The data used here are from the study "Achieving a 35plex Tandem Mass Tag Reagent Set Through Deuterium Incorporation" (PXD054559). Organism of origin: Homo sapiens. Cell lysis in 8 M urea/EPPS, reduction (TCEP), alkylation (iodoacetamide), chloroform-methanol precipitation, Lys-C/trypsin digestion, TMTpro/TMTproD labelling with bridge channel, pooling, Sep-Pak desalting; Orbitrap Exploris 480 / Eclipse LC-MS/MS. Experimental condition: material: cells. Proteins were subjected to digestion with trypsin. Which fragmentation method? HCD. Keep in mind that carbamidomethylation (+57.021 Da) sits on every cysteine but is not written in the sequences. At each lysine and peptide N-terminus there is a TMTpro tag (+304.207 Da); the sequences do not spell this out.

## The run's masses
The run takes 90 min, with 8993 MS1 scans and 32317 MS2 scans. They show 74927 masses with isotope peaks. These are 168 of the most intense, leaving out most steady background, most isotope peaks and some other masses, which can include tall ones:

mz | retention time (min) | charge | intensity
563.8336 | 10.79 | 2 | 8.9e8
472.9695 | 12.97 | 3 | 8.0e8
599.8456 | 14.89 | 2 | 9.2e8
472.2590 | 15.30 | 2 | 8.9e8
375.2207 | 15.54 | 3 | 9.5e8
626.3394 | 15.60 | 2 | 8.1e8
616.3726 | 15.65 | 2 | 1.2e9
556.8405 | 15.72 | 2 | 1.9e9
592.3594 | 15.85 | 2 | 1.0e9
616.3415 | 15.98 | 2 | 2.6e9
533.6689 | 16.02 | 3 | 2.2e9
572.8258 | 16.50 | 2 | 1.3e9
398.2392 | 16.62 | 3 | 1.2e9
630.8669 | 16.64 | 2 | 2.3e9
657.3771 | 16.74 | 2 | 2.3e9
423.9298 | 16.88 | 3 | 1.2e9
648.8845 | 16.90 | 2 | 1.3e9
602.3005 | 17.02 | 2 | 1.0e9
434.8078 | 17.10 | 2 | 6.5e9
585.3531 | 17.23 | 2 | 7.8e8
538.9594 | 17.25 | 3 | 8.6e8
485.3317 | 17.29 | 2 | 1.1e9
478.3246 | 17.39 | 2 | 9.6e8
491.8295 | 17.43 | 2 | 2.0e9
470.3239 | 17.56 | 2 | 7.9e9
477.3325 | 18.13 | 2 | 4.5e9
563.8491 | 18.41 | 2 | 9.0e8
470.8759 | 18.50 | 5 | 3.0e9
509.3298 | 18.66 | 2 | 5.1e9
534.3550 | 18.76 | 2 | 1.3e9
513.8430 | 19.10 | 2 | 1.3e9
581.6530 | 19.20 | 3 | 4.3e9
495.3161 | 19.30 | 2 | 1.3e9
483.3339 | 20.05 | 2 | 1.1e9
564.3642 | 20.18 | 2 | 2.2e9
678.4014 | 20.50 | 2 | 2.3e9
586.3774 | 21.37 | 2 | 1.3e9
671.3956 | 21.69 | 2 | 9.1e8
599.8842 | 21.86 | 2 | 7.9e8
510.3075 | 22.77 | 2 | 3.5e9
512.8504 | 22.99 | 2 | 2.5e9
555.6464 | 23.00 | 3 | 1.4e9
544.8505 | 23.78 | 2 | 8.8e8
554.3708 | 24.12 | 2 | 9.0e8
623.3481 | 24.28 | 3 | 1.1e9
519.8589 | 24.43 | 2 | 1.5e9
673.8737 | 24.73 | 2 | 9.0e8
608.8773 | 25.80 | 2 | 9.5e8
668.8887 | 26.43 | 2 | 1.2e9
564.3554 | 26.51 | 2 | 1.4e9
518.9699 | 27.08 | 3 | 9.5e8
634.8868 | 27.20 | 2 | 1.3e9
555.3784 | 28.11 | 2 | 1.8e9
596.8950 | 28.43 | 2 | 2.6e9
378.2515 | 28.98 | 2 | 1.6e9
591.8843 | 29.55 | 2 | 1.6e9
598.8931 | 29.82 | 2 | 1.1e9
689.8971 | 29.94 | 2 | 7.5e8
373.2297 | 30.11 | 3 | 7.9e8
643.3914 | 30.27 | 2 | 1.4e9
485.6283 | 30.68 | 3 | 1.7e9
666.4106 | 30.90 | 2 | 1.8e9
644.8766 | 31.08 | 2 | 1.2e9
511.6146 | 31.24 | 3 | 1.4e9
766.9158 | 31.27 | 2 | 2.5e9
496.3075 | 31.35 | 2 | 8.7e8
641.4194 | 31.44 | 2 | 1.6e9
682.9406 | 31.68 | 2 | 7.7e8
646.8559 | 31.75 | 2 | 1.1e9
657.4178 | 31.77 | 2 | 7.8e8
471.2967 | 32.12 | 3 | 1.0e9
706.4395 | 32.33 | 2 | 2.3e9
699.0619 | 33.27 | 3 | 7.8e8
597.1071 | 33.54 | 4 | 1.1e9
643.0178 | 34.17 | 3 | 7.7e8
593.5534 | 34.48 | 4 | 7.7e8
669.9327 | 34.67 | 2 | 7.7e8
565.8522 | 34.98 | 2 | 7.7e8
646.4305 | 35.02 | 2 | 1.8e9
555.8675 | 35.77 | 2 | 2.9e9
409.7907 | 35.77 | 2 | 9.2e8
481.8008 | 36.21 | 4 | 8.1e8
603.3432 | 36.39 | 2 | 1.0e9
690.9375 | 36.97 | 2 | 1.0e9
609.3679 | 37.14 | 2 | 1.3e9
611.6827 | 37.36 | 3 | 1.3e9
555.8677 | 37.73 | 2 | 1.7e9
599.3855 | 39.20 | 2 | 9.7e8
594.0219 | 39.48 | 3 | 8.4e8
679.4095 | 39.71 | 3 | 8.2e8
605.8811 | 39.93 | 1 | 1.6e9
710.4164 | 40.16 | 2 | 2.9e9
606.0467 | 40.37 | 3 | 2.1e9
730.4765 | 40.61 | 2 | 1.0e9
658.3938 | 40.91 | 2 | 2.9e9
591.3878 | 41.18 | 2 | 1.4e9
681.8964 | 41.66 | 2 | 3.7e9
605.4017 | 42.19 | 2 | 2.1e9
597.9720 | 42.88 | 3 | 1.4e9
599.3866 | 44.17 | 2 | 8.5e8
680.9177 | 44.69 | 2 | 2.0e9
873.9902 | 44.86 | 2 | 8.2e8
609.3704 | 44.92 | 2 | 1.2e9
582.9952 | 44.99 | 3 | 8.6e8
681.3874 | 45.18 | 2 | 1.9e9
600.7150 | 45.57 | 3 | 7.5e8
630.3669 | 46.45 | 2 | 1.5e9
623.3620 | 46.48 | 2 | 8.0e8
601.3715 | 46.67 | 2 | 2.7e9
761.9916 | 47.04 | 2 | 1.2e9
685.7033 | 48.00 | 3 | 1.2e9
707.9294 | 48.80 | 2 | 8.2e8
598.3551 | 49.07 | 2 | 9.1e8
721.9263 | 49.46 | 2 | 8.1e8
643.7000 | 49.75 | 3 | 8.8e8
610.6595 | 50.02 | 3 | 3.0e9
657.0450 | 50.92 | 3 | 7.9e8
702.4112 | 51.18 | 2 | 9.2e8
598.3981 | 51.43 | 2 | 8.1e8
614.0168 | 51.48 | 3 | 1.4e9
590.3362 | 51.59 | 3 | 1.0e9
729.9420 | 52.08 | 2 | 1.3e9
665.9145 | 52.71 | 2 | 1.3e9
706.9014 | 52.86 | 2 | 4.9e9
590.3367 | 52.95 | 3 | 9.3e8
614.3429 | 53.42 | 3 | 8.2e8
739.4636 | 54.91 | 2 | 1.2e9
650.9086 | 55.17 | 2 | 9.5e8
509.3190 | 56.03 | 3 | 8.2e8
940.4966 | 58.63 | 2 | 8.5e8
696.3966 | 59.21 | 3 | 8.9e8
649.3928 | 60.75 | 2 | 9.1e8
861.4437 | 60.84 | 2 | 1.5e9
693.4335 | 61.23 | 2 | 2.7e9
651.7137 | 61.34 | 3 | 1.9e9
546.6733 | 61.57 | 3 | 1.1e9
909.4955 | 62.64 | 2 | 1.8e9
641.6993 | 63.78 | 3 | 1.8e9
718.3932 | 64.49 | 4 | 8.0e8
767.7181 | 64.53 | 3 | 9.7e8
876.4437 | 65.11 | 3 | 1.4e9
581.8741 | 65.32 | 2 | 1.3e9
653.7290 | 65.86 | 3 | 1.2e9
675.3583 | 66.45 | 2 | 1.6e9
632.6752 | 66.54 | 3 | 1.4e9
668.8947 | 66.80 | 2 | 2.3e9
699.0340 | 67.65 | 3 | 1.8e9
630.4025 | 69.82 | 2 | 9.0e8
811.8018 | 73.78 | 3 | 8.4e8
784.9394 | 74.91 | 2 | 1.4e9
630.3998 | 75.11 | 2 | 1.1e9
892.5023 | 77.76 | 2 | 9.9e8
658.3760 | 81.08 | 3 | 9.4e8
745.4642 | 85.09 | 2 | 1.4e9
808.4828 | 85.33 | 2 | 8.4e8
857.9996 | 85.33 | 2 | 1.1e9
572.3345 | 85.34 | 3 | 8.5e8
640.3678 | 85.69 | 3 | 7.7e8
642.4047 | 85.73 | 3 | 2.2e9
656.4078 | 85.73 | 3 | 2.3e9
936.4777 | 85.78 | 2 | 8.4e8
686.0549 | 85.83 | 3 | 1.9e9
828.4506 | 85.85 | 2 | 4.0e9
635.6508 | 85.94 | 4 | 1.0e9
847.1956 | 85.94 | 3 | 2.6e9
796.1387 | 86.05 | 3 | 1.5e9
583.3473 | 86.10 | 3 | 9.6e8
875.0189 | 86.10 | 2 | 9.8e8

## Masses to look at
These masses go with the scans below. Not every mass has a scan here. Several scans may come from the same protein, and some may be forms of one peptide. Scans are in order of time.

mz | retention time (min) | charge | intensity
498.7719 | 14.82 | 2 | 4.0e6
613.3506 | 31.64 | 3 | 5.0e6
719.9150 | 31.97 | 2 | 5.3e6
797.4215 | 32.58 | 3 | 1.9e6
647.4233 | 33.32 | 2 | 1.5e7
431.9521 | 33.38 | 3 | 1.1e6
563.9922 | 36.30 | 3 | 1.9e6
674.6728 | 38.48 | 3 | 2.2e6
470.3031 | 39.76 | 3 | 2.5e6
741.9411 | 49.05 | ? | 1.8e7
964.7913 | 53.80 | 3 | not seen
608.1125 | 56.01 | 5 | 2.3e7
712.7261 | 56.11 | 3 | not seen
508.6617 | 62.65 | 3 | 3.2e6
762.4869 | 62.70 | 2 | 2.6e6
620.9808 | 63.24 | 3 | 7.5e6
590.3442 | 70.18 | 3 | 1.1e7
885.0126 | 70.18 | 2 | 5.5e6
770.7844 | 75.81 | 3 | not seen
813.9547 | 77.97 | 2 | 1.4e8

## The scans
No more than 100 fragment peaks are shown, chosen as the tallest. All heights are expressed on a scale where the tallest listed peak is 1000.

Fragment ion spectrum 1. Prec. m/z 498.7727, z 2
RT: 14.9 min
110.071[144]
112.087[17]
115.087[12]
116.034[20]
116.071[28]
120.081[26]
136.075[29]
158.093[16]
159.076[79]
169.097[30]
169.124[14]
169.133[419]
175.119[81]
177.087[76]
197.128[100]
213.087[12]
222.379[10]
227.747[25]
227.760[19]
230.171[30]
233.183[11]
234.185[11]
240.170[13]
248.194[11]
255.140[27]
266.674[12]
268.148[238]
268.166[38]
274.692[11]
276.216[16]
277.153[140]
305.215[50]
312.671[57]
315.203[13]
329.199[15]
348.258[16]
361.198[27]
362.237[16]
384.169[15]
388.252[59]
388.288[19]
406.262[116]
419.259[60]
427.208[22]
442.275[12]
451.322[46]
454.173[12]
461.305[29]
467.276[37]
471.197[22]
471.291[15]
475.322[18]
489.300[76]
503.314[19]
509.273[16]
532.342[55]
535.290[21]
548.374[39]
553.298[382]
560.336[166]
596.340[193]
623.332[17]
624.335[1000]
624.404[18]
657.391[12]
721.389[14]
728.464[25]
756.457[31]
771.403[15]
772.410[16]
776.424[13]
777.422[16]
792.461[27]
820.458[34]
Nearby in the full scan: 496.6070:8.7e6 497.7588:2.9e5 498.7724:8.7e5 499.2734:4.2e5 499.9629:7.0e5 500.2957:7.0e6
Putative peptide: TM(ox)APVAS (high)
From: Replication factor C subunit 2 (RFC2, P35250)
Marked peaks: y2-H2O = 159.076; internal AP = 169.097; internal PV-CO = 169.133; y2 = 177.087; internal PV = 197.128; internal APV = 268.166; cleaved tag = 305.215; b1 = 406.262; b2-CH4SO = 489.300; b2-H2O = 535.290; b2 = 553.298; b3-CH4SO = 560.336; a3 = 596.340; b3 = 624.335; b4-CH4SO = 657.391; b4 = 721.389; b5-CH4SO = 756.457; a5 = 792.461; b5 = 820.458

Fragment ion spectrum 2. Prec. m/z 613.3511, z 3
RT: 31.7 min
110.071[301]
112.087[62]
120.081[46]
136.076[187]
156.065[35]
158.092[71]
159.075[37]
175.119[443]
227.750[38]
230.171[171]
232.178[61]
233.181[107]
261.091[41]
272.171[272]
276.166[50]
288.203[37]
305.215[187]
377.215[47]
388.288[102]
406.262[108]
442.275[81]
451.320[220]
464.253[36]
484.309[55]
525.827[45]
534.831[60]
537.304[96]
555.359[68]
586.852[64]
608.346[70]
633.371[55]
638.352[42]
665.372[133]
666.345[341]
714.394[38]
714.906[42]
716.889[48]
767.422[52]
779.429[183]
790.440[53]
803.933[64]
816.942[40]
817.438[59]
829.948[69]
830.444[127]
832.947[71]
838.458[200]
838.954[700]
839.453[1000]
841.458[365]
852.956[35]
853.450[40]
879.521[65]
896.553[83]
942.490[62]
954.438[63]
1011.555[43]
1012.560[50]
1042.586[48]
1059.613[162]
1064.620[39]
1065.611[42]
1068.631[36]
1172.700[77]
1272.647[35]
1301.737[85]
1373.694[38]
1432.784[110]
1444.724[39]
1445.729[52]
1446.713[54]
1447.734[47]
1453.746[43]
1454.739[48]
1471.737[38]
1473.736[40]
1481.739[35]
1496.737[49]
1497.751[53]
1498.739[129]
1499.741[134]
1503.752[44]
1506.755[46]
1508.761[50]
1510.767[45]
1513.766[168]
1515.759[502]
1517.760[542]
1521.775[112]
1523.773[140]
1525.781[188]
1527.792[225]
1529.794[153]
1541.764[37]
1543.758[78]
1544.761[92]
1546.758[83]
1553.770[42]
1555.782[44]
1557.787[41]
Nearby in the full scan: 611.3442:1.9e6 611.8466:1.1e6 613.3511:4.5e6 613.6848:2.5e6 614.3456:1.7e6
Putative peptide: TMEIYSKTTR (very high)
From: Replication factor C subunit 2 (RFC2, P35250)
Marked peaks: R-NH3 immonium = 112.087; Y immonium = 136.076; y1-NH3 = 158.092; y1 = 175.119; y2 = 276.166; cleaved tag = 305.215; y3 = 377.215; b1 = 406.262; b2 = 537.304; y7++ = 586.852; a3 = 638.352; b3 = 666.345; y9++ = 716.889; b4 = 779.429; y5-NH3 = 879.521; y5 = 896.553; b5 = 942.490; y6-NH3 = 1042.586; y6 = 1059.613; y7 = 1172.700; y8 = 1301.737; y9 = 1432.784

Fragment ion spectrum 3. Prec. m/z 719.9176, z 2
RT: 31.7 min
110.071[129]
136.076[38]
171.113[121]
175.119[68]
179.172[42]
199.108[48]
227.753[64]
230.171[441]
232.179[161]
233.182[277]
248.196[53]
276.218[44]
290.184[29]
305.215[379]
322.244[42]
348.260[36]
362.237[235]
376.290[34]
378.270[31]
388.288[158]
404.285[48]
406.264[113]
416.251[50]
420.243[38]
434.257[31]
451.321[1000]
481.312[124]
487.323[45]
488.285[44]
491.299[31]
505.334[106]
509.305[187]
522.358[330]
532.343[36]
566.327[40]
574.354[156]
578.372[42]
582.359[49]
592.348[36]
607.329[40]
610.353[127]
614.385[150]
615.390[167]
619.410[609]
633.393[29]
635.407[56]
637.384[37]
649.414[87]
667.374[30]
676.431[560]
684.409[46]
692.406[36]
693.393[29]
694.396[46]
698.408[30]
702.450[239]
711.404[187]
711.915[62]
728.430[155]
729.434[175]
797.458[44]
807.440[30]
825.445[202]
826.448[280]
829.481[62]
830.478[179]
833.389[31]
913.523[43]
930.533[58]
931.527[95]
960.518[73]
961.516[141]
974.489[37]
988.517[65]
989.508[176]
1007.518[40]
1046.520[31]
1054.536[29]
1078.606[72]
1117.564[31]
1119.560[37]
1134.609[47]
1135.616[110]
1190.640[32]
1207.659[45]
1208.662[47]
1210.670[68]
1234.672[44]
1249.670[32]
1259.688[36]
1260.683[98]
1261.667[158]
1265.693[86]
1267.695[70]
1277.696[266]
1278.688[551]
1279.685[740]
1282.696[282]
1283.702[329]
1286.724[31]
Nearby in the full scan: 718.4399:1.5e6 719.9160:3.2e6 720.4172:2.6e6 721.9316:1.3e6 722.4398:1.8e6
Putative peptide: GFTTNYK (high)
From: Mitochondrial tRNA methylthiotransferase CDK5RAP1 (CDK5RAP1, Q96SZ6)
Marked peaks: Y immonium = 136.076; cleaved tag = 305.215; b1 = 362.237; y1 = 451.321; a2 = 481.312; b2-H2O = 491.299; b2 = 509.305; a3 = 582.359; b3-H2O = 592.348; b3 = 610.353; y2 = 614.385; b4-H2O = 693.393; b4 = 711.404; y3 = 728.430; b5-H2O = 807.440; b5 = 825.445; y4 = 829.481; y5 = 930.533; a6 = 960.518; b6 = 988.517

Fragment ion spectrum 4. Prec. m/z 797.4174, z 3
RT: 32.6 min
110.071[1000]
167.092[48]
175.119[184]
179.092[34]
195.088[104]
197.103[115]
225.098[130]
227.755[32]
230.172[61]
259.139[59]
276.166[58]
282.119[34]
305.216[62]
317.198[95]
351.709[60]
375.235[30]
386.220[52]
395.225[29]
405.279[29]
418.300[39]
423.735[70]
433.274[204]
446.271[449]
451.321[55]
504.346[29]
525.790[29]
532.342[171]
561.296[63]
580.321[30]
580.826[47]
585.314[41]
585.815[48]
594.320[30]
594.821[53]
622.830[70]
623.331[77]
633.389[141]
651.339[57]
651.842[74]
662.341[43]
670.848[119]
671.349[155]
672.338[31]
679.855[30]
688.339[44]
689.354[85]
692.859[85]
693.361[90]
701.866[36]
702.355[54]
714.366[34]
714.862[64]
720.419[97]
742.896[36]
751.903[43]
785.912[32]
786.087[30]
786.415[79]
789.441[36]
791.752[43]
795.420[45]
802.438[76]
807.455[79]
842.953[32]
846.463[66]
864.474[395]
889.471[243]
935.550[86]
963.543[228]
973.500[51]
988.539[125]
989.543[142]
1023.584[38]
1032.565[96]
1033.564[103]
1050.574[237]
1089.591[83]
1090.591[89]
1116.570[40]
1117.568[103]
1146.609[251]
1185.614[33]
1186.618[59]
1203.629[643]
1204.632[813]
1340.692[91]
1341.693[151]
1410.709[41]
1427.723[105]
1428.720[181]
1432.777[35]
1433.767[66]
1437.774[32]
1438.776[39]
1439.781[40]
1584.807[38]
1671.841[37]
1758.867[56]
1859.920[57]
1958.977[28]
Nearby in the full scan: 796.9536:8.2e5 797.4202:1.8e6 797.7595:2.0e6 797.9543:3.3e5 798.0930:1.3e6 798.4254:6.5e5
Putative peptide: QVTSSGVSHGGTVSLQDAVTR (high)
From: SUN domain-containing protein 1 (SUN1, O94901)
Marked peaks: H immonium = 110.071; internal HG-CO = 167.092; y1 = 175.119; internal HG = 195.088; internal SH-CO = 197.103; internal SH = 225.098; y2-NH3 = 259.139; y2 = 276.166; internal SHG = 282.119; cleaved tag = 305.216; y3 = 375.235; a1 = 405.279; b1 = 433.274; y4 = 446.271; a2 = 504.346; b2 = 532.342; y5 = 561.296; b9-H2O++ = 585.314; b9-H2O++ isotope = 585.815; b9++ = 594.320; b10++ = 622.830; b10++ isotope = 623.331; b3 = 633.389; b11++ = 651.339; b11++ isotope = 651.842; y13-NH3++ = 662.341; y13++ = 670.848; y6-H2O = 671.349; y6 = 689.354; b12-H2O++ = 692.859; b12-H2O++ isotope = 693.361; b12++ = 701.866; y14++ = 714.366; b4 = 720.419; b14-H2O++ = 785.912; b5-H2O = 789.441; prec-NH3+++ = 791.752; y7 = 802.438; b5 = 807.455; b6-H2O = 846.463; b6 = 864.474; y8 = 889.471; a7 = 935.550; b7 = 963.543; y9 = 988.539; y9 isotope = 989.543; b8-H2O = 1032.565; b8-H2O isotope = 1033.564; b8 = 1050.574; y10 = 1089.591; y10 isotope = 1090.591; y11 = 1146.609; y12-H2O = 1185.614; y12 = 1203.629; y12 isotope = 1204.632; y13 = 1340.692; y14 = 1427.723; y14 isotope = 1428.720

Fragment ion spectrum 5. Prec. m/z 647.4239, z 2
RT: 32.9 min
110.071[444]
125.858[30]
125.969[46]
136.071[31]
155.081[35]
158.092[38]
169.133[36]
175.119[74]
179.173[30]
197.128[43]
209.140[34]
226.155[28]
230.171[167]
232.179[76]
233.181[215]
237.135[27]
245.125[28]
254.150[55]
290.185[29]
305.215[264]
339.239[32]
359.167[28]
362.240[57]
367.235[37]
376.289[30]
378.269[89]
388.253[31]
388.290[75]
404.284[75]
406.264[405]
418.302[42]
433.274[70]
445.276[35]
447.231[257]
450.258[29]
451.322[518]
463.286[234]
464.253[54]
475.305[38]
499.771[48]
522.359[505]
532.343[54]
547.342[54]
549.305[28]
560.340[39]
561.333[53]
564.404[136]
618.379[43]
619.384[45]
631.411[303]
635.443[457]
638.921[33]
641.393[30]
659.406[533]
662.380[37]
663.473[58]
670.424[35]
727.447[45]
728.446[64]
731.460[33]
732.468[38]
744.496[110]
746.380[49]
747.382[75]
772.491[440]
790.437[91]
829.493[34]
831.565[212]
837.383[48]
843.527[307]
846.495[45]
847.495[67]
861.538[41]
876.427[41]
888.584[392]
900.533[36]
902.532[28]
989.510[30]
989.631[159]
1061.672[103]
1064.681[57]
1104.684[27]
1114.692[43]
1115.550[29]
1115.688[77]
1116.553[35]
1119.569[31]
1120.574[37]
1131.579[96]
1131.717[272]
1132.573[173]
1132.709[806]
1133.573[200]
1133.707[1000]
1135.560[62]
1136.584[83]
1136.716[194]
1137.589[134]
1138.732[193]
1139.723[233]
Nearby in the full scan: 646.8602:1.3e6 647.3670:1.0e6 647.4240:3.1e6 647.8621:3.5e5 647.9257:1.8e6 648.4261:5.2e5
Putative peptide: TGPVLAK (very high)
From: Bridging integrator 3 (BIN3, Q9NQY0)
Marked peaks: internal GPV = 254.150; cleaved tag = 305.215; internal GPVL = 367.235; a1 = 378.269; b1 = 406.264; b2-H2O = 445.276; y1 = 451.322; b2 = 463.286; y2 = 522.359; a3 = 532.343; b3 = 560.340; a4 = 631.411; y3 = 635.443; b4-H2O = 641.393; b4 = 659.406; a5 = 744.496; b5 = 772.491; y5 = 831.565; b6 = 843.527; y6 = 888.584

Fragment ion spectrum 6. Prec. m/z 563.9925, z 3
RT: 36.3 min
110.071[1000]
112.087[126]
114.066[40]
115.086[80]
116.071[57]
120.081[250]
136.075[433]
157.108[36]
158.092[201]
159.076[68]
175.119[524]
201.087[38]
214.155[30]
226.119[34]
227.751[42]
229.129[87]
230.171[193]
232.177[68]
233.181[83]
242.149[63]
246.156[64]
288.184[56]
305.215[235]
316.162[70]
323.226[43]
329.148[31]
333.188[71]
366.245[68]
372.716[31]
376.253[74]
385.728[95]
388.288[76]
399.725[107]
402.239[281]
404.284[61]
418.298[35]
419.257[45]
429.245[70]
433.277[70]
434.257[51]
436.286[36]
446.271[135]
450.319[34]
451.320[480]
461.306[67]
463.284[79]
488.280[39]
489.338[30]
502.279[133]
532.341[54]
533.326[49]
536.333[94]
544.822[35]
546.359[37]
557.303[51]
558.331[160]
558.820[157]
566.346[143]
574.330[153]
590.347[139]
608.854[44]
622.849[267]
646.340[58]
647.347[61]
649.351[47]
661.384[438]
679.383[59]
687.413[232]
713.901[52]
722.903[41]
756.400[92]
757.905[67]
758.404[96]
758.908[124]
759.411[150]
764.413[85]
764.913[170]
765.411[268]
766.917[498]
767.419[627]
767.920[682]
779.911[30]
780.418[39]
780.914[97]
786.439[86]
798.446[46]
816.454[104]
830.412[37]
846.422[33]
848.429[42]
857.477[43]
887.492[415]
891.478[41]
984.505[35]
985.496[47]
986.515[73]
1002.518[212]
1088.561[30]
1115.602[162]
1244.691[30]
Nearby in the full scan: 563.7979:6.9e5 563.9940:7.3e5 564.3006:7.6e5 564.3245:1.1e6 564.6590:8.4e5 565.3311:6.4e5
Putative peptide: NRLDAELQLSAR (very high)
From: Coiled-coil alpha-helical rod protein 1 (CCHCR1, Q8TD31)
Marked peaks: R-NH3 immonium = 112.087; y1-H2O = 157.108; y1-NH3 = 158.092; y1 = 175.119; y2-NH3 = 229.129; y2 = 246.156; b2++ = 288.184; cleaved tag = 305.215; y3-NH3 = 316.162; y3 = 333.188; y7-H2O++ = 399.725; b4++ = 402.239; b1 = 419.257; y4-NH3 = 429.245; y4 = 446.271; b6++ = 502.279; y5-NH3 = 557.303; b2-NH3 = 558.331; b7++ = 558.820; y5 = 574.330; b8++ = 622.849; y6 = 687.413; b10-H2O++ = 713.901; b10++ = 722.903; b4-NH3 = 786.439; y7-H2O = 798.446; y7 = 816.454; b5-NH3 = 857.477; y8 = 887.492; y9-H2O = 984.505; y9-NH3 = 985.496; b6-NH3 = 986.515; y9 = 1002.518; y10 = 1115.602; b8 = 1244.691

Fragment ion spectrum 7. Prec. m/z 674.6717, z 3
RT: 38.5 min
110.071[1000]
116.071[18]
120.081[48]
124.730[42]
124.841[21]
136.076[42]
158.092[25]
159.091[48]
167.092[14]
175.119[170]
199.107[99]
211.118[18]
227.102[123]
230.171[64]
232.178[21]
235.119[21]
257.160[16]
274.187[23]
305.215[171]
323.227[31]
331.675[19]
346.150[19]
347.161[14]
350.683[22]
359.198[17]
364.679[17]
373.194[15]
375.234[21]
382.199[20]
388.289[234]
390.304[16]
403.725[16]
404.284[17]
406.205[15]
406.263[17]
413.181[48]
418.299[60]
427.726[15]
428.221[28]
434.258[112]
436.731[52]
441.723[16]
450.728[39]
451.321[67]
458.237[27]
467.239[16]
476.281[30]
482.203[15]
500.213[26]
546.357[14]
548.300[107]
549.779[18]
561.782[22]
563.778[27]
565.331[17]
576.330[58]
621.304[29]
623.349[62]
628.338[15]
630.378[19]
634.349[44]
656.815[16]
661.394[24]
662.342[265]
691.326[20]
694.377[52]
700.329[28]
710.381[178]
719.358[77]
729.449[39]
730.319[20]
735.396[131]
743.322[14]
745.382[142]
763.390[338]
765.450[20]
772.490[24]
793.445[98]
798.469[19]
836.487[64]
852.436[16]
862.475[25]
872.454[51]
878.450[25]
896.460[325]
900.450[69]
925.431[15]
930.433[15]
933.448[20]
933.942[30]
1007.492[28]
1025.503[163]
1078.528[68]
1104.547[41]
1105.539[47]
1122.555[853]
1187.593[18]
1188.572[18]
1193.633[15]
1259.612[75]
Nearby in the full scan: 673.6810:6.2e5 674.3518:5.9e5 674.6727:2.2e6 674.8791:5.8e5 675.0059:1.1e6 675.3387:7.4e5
Putative peptide: ENNTHPEWSFTTVR (very high)
From: Serine/threonine-protein kinase 26 (STK26, Q9P289)
Marked peaks: H immonium = 110.071; F immonium = 120.081; y1-NH3 = 158.092; W immonium = 159.091; y1 = 175.119; internal PE-CO = 199.107; internal PE = 227.102; internal HP = 235.119; y2-NH3 = 257.160; y2 = 274.187; cleaved tag = 305.215; y3 = 375.234; a1 = 406.263; internal PEW = 413.181; b1 = 434.258; b5-H2O++ = 441.723; b5++ = 450.728; y4 = 476.281; internal PEWS = 500.213; b2 = 548.300; y9++ = 561.782; b7++ = 563.778; y10-H2O++ = 621.304; y5 = 623.349; a3 = 634.349; b8++ = 656.815; b3 = 662.342; b9-H2O++ = 691.326; b9++ = 700.329; y6 = 710.381; a4 = 735.396; b4-H2O = 745.382; b4 = 763.390; a5 = 872.454; y7-H2O = 878.450; y7 = 896.460; b5 = 900.450; y8-H2O = 1007.492; y8 = 1025.503; y9-H2O = 1104.547; y9-NH3 = 1105.539; y9 = 1122.555; y10 = 1259.612

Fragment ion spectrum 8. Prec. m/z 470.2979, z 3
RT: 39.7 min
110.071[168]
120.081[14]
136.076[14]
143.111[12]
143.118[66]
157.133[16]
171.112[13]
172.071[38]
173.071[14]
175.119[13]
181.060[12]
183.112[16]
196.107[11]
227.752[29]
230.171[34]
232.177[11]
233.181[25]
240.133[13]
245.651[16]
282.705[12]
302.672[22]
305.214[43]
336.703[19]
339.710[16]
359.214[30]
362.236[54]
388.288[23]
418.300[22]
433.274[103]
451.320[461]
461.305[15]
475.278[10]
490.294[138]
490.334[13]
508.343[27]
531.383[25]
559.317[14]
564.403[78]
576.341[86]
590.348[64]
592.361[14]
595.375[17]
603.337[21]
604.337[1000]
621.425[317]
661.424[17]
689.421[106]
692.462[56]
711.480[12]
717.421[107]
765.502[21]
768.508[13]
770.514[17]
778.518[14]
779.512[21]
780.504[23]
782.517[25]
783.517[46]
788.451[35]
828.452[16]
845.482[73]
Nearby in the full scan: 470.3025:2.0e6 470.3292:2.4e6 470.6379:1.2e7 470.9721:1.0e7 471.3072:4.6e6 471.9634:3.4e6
Putative peptide: QGRAGALK (very low)
From: Isoform 2 of NADH dehydrogenase [ubiquinone] flavoprotein 3, mitochondrial (NDUFV3, P56181-2) (or a close relative), if the peptide is right
Marked peaks: y2++ = 282.705; cleaved tag = 305.214; b4++ = 359.214; b1 = 433.274; y1 = 451.320; b2 = 490.294; y2 = 564.403; y4 = 692.462; b4 = 717.421; b6-NH3 = 828.452; b6 = 845.482

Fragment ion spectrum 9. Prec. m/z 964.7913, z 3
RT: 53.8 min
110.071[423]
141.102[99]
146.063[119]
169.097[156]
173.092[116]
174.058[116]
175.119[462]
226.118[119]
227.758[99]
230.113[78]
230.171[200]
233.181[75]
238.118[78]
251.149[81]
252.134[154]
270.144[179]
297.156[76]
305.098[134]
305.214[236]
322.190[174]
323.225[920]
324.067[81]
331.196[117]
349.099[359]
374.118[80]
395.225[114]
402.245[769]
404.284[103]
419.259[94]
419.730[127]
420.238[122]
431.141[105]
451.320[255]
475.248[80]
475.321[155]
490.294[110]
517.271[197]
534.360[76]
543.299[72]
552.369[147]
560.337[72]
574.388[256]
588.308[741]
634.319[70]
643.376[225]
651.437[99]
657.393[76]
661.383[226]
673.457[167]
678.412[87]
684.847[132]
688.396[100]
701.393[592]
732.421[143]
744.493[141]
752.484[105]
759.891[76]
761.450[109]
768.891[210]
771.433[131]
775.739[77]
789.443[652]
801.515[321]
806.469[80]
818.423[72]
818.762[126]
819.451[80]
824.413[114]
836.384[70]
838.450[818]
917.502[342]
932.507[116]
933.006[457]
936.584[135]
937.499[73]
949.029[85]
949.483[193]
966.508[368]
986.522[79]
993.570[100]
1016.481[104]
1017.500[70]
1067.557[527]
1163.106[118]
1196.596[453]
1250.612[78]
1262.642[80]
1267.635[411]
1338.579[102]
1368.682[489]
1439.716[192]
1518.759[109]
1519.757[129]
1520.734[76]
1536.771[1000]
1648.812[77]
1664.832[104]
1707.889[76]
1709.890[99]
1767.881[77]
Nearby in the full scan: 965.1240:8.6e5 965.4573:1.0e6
Putative peptide: M(ox)MCGAPSATQ(deam)PATAETQHIADQVR (low) or M(ox)MCGAPSATQPATAETQHIADQVR with an M+1 precursor (very low) or MM(ox)CGAPSATQPATAETQHIADQVR with an M+1 precursor (very low)
From: Cystatin-B (CSTB, P04080)
Marked peaks, taking the likeliest candidate: H immonium = 110.071; internal AP-CO = 141.102; internal AP = 169.097; internal AT = 173.092; y1 = 175.119; internal GAP = 226.118; internal TQ = 230.113; internal HI = 251.149; internal PAT-H2O = 252.134; internal PAT = 270.144; cleaved tag = 305.214; internal MCG = 349.099; y3 = 402.245; y7++ = 419.730; y8-NH3++ = 475.248; y4 = 517.271; y5 = 588.308; y11++ = 634.319; y12++ = 684.847; y6 = 701.393; y14-H2O++ = 759.891; y14++ = 768.891; y15-H2O++ = 824.413; y7 = 838.450; y8-NH3 = 949.483; y8 = 966.508; y9 = 1067.557; y10 = 1196.596; y11-NH3 = 1250.612; y11 = 1267.635; b10-H2O = 1338.579; y12 = 1368.682; y13 = 1439.716; y14-H2O = 1518.759; y14-NH3 = 1519.757; y14 = 1536.771

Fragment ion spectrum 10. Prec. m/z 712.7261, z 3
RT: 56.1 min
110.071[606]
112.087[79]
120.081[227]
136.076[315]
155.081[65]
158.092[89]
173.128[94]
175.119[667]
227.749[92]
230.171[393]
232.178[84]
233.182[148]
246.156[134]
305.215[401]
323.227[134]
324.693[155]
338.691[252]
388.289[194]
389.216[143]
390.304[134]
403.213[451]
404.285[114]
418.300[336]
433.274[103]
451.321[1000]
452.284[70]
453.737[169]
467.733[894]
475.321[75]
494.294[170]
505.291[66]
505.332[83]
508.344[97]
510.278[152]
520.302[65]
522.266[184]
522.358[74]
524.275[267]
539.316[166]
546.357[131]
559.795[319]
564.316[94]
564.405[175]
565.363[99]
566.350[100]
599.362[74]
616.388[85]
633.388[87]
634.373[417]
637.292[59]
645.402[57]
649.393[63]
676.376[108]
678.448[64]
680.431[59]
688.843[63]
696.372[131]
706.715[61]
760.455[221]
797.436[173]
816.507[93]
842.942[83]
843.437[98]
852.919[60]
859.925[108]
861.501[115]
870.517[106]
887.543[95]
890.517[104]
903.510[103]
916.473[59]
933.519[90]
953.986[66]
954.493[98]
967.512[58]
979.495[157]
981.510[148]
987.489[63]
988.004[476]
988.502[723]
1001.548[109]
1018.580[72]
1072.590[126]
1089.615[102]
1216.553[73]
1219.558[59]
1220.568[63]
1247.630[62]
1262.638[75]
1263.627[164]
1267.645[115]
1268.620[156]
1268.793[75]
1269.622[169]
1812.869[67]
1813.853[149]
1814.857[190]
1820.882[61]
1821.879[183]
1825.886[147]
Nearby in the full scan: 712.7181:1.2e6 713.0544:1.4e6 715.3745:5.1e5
Putative peptide: FSHEEIAMATVTALRR (very high)
From: Fructose-bisphosphate aldolase A (ALDOA, P04075)
Marked peaks: H immonium = 110.071; R-NH3 immonium = 112.087; F immonium = 120.081; y1-NH3 = 158.092; y1 = 175.119; cleaved tag = 305.215; b3++ = 338.691; b4++ = 403.213; b1 = 452.284; b5++ = 467.733; b6++ = 524.275; b2 = 539.316; b7++ = 559.795; y5-NH3 = 599.362; y5 = 616.388; b3 = 676.376; prec-H2O+++ = 706.715; y7 = 816.507; y15++ = 842.942; y15++ isotope = 843.437; y8-NH3 = 870.517; y8 = 887.543; y9-NH3 = 1001.548; y9 = 1018.580; y10-NH3 = 1072.590; y10 = 1089.615

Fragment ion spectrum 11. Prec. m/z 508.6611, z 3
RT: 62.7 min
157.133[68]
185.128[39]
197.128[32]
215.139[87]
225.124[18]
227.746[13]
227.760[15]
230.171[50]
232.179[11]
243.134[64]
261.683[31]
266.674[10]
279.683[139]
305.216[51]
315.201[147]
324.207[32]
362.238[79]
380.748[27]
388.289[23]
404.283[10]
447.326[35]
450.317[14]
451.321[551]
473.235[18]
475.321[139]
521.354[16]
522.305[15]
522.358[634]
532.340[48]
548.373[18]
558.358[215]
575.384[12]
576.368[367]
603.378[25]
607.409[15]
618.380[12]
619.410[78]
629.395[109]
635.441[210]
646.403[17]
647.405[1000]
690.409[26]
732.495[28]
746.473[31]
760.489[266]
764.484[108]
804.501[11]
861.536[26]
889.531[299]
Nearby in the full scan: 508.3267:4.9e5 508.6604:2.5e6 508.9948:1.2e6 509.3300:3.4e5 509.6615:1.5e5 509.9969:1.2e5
Putative peptide: GITAIELAK (very high)
From: Serine/threonine-protein kinase 26 (STK26, Q9P289) (or a close relative)
Marked peaks: internal AI-CO = 157.133; internal AI = 185.128; internal IT-H2O = 197.128; internal IT = 215.139; internal IE-H2O = 225.124; internal IE = 243.134; y2++ = 261.683; cleaved tag = 305.216; b1 = 362.238; a2 = 447.326; y1 = 451.321; b2 = 475.321; y2 = 522.358; a3 = 548.373; b3-H2O = 558.358; b3 = 576.368; a4 = 619.410; b4-H2O = 629.395; y3 = 635.441; b4 = 647.405; a5 = 732.495; y4-H2O = 746.473; b5 = 760.489; y4 = 764.484; a6 = 861.536; b6 = 889.531

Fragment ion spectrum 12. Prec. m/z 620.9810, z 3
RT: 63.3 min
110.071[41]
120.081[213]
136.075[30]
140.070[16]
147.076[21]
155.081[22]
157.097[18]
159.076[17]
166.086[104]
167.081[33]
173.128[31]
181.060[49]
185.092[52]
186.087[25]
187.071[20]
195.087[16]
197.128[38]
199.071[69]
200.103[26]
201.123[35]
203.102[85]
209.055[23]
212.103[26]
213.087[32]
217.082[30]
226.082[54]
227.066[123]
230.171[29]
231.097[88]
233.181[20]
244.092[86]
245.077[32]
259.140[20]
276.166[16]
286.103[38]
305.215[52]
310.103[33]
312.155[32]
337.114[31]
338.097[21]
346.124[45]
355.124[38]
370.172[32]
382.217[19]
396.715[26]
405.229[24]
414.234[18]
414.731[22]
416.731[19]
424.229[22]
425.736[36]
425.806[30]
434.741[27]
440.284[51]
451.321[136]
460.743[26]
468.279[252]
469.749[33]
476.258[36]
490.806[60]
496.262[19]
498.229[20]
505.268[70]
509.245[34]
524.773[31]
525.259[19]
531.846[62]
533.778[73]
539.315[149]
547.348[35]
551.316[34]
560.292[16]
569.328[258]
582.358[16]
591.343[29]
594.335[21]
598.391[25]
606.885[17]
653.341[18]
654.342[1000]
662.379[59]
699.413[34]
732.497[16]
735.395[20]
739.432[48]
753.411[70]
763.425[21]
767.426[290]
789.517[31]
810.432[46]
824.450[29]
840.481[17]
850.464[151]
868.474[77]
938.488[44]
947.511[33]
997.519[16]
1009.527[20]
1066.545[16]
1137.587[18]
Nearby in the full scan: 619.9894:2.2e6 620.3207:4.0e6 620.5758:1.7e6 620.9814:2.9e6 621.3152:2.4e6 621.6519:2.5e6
Putative peptide: YTPSGQAGAAASESLF (very high)
From: Fructose-bisphosphate aldolase A (ALDOA, P04075)
Marked peaks: F immonium = 120.081; Y immonium = 136.075; y1 = 166.086; internal AGA = 200.103; cleaved tag = 305.215; internal PSGQ = 370.172; a1 = 440.284; b1 = 468.279; internal PSGQAG = 498.229; b2-H2O = 551.316; b2 = 569.328; b4-H2O = 735.395; b4 = 753.411; b5 = 810.432; b6 = 938.488; b7 = 1009.527; b8 = 1066.545; b9 = 1137.587

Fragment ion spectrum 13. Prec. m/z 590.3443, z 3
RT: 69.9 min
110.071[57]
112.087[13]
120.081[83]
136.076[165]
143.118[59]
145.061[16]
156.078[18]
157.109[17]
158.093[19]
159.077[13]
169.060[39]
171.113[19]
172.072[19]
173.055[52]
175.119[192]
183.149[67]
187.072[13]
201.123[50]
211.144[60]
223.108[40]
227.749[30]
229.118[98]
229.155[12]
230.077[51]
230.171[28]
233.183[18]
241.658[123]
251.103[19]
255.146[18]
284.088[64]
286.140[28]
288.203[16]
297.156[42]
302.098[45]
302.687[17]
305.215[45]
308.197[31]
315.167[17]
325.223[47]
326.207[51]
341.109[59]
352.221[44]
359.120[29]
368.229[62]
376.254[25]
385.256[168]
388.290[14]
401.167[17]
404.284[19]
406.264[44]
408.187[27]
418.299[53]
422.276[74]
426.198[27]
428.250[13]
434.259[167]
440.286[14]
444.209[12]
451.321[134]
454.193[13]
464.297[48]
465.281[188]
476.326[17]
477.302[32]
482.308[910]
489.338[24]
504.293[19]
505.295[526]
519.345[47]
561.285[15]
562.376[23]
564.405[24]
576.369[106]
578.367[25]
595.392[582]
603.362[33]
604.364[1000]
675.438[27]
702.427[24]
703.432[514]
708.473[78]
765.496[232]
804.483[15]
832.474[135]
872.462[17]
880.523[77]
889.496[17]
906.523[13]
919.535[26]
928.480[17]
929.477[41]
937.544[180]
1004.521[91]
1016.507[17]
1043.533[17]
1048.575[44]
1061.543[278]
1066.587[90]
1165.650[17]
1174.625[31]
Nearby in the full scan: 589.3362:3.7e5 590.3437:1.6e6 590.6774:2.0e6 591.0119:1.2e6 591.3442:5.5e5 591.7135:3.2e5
Putative peptide: EAVVEGDGILPPLR (very high)
From: Zinc finger CCCH-type with G patch domain-containing protein (ZGPAT, Q8N5A5)
Marked peaks: R-NH3 immonium = 112.087; internal AV-CO = 143.118; internal GD-CO = 145.061; y1-H2O = 157.109; y1-NH3 = 158.093; internal EG-CO = 159.077; internal EG-H2O = 169.060; internal AV = 171.113; internal GD = 173.055; y1 = 175.119; internal LP-CO = 183.149; internal EG = 187.072; internal VE-CO = 201.123; internal LP = 211.144; internal VE = 229.118; internal GDG = 230.077; y4++ = 241.658; internal EGD-H2O = 284.088; internal VEG = 286.140; y2 = 288.203; internal EGD = 302.098; cleaved tag = 305.215; internal LPP = 308.197; internal EGDG = 359.120; y3-NH3 = 368.229; y3 = 385.256; internal VEGD = 401.167; a1 = 406.264; b1 = 434.259; y4-H2O = 464.297; y4-NH3 = 465.281; a2 = 477.302; y4 = 482.308; b2 = 505.295; a3 = 576.369; y5-NH3 = 578.367; y5 = 595.392; b3 = 604.364; a4 = 675.438; b4 = 703.432; y6 = 708.473; y7 = 765.496; a5 = 804.483; b5 = 832.474; y8 = 880.523; b6 = 889.496; y9-H2O = 919.535; y9 = 937.544; b7 = 1004.521; b8-H2O = 1043.533; y10-H2O = 1048.575; b8 = 1061.543; y10 = 1066.587; y11 = 1165.650; b9 = 1174.625

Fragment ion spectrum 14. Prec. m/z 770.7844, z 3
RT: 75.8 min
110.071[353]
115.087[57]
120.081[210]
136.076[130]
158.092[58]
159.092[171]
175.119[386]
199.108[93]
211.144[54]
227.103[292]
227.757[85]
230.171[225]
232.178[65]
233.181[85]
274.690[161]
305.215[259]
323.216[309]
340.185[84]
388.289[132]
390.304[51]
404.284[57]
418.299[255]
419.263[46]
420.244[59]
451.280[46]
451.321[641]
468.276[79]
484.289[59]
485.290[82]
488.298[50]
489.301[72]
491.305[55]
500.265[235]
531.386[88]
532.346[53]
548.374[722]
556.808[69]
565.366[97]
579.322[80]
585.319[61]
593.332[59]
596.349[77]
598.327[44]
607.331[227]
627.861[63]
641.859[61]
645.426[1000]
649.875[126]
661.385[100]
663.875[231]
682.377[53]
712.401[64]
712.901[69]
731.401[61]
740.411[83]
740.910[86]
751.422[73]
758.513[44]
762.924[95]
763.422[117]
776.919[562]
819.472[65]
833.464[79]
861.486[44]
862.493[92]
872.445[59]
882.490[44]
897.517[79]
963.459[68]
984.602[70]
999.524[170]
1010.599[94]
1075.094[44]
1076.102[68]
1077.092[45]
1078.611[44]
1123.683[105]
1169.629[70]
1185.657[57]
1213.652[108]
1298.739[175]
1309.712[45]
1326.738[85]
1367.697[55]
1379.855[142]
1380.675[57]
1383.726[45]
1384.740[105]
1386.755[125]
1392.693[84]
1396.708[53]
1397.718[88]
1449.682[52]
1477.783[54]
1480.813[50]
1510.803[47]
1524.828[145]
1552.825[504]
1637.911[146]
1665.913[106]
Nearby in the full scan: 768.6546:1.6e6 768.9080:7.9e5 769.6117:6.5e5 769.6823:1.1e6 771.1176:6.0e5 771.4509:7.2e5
Putative peptide: YYRPDLTIPEIPPK (very high)
From: Ubiquinol-cytochrome c reductase complex assembly factor 6 (UQCC6, Q69YU5)
Marked peaks: Y immonium = 136.076; internal PE-CO = 199.108; internal IP = 211.144; internal PE = 227.103; y2++ = 274.690; cleaved tag = 305.215; y3++ = 323.216; internal IPE = 340.185; y1 = 451.321; b1 = 468.276; y6-NH3++ = 484.289; b5++ = 500.265; y2 = 548.374; b6++ = 556.808; b7-H2O++ = 598.327; b7++ = 607.331; y3 = 645.426; b8++ = 663.875; b9++ = 712.401; b9++ isotope = 712.901; y4 = 758.513; b10++ = 776.919; b11++ = 833.464; y6 = 984.602; b5 = 999.524; a7 = 1185.657; b7 = 1213.652; a8 = 1298.739; b8-NH3 = 1309.712; b8 = 1326.738; b10 = 1552.825; b11 = 1665.913

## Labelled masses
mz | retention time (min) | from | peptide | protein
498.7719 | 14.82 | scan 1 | TM(ox)APVAS | RFC2
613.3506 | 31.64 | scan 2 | TMEIYSKTTR | RFC2
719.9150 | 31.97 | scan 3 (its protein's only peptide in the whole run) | GFTTNYK | CDK5RAP1 (rests on one peptide)
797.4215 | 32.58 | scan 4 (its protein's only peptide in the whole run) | QVTSSGVSHGGTVSLQDAVTR | SUN1 (rests on one peptide)
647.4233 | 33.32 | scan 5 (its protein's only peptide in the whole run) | TGPVLAK | BIN3 (rests on one peptide)
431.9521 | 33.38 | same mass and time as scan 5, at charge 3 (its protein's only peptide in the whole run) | TGPVLAK | BIN3 (rests on one peptide)
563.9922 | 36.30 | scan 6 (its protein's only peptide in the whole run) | NRLDAELQLSAR | CCHCR1 (rests on one peptide)
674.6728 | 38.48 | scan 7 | ENNTHPEWSFTTVR | STK26
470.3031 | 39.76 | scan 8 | QGRAGALK (only a guess) | NDUFV3 (or a close relative), if the peptide is right
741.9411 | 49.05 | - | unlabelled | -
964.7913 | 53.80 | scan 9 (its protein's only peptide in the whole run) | M(ox)MCGAPSATQ(deam)PATAETQHIADQVR (modification uncertain) | CSTB (rests on one peptide)
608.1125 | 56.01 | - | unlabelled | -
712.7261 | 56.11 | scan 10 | FSHEEIAMATVTALRR | ALDOA
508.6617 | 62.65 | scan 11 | GITAIELAK | STK26 (or a close relative)
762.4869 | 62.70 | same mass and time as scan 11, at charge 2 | GITAIELAK | STK26 (or a close relative)
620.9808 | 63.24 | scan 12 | YTPSGQAGAAASESLF | ALDOA
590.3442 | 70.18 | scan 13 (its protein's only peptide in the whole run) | EAVVEGDGILPPLR | ZGPAT (rests on one peptide)
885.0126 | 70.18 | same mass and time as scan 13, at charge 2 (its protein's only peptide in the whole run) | EAVVEGDGILPPLR | ZGPAT (rests on one peptide)
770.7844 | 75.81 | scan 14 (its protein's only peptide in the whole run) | YYRPDLTIPEIPPK | UQCC6 (rests on one peptide)
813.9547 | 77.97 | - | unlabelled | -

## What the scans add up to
- Scans 1 and 2: 2 peptides of Replication factor C subunit 2 (RFC2, P35250). These scans cover residues 157-166 and 348-354 of its 354 residues.
- Scans 7 and 11: 2 peptides of Serine/threonine-protein kinase 26 (STK26, Q9P289). These scans cover residues 206-214 and 317-330 of its 416 residues. 1 of the peptides could also come from a close relative.
- Scans 10 and 12: 2 peptides of Fructose-bisphosphate aldolase A (ALDOA, P04075). These scans cover residues 244-259 and 343-358 of its 364 residues.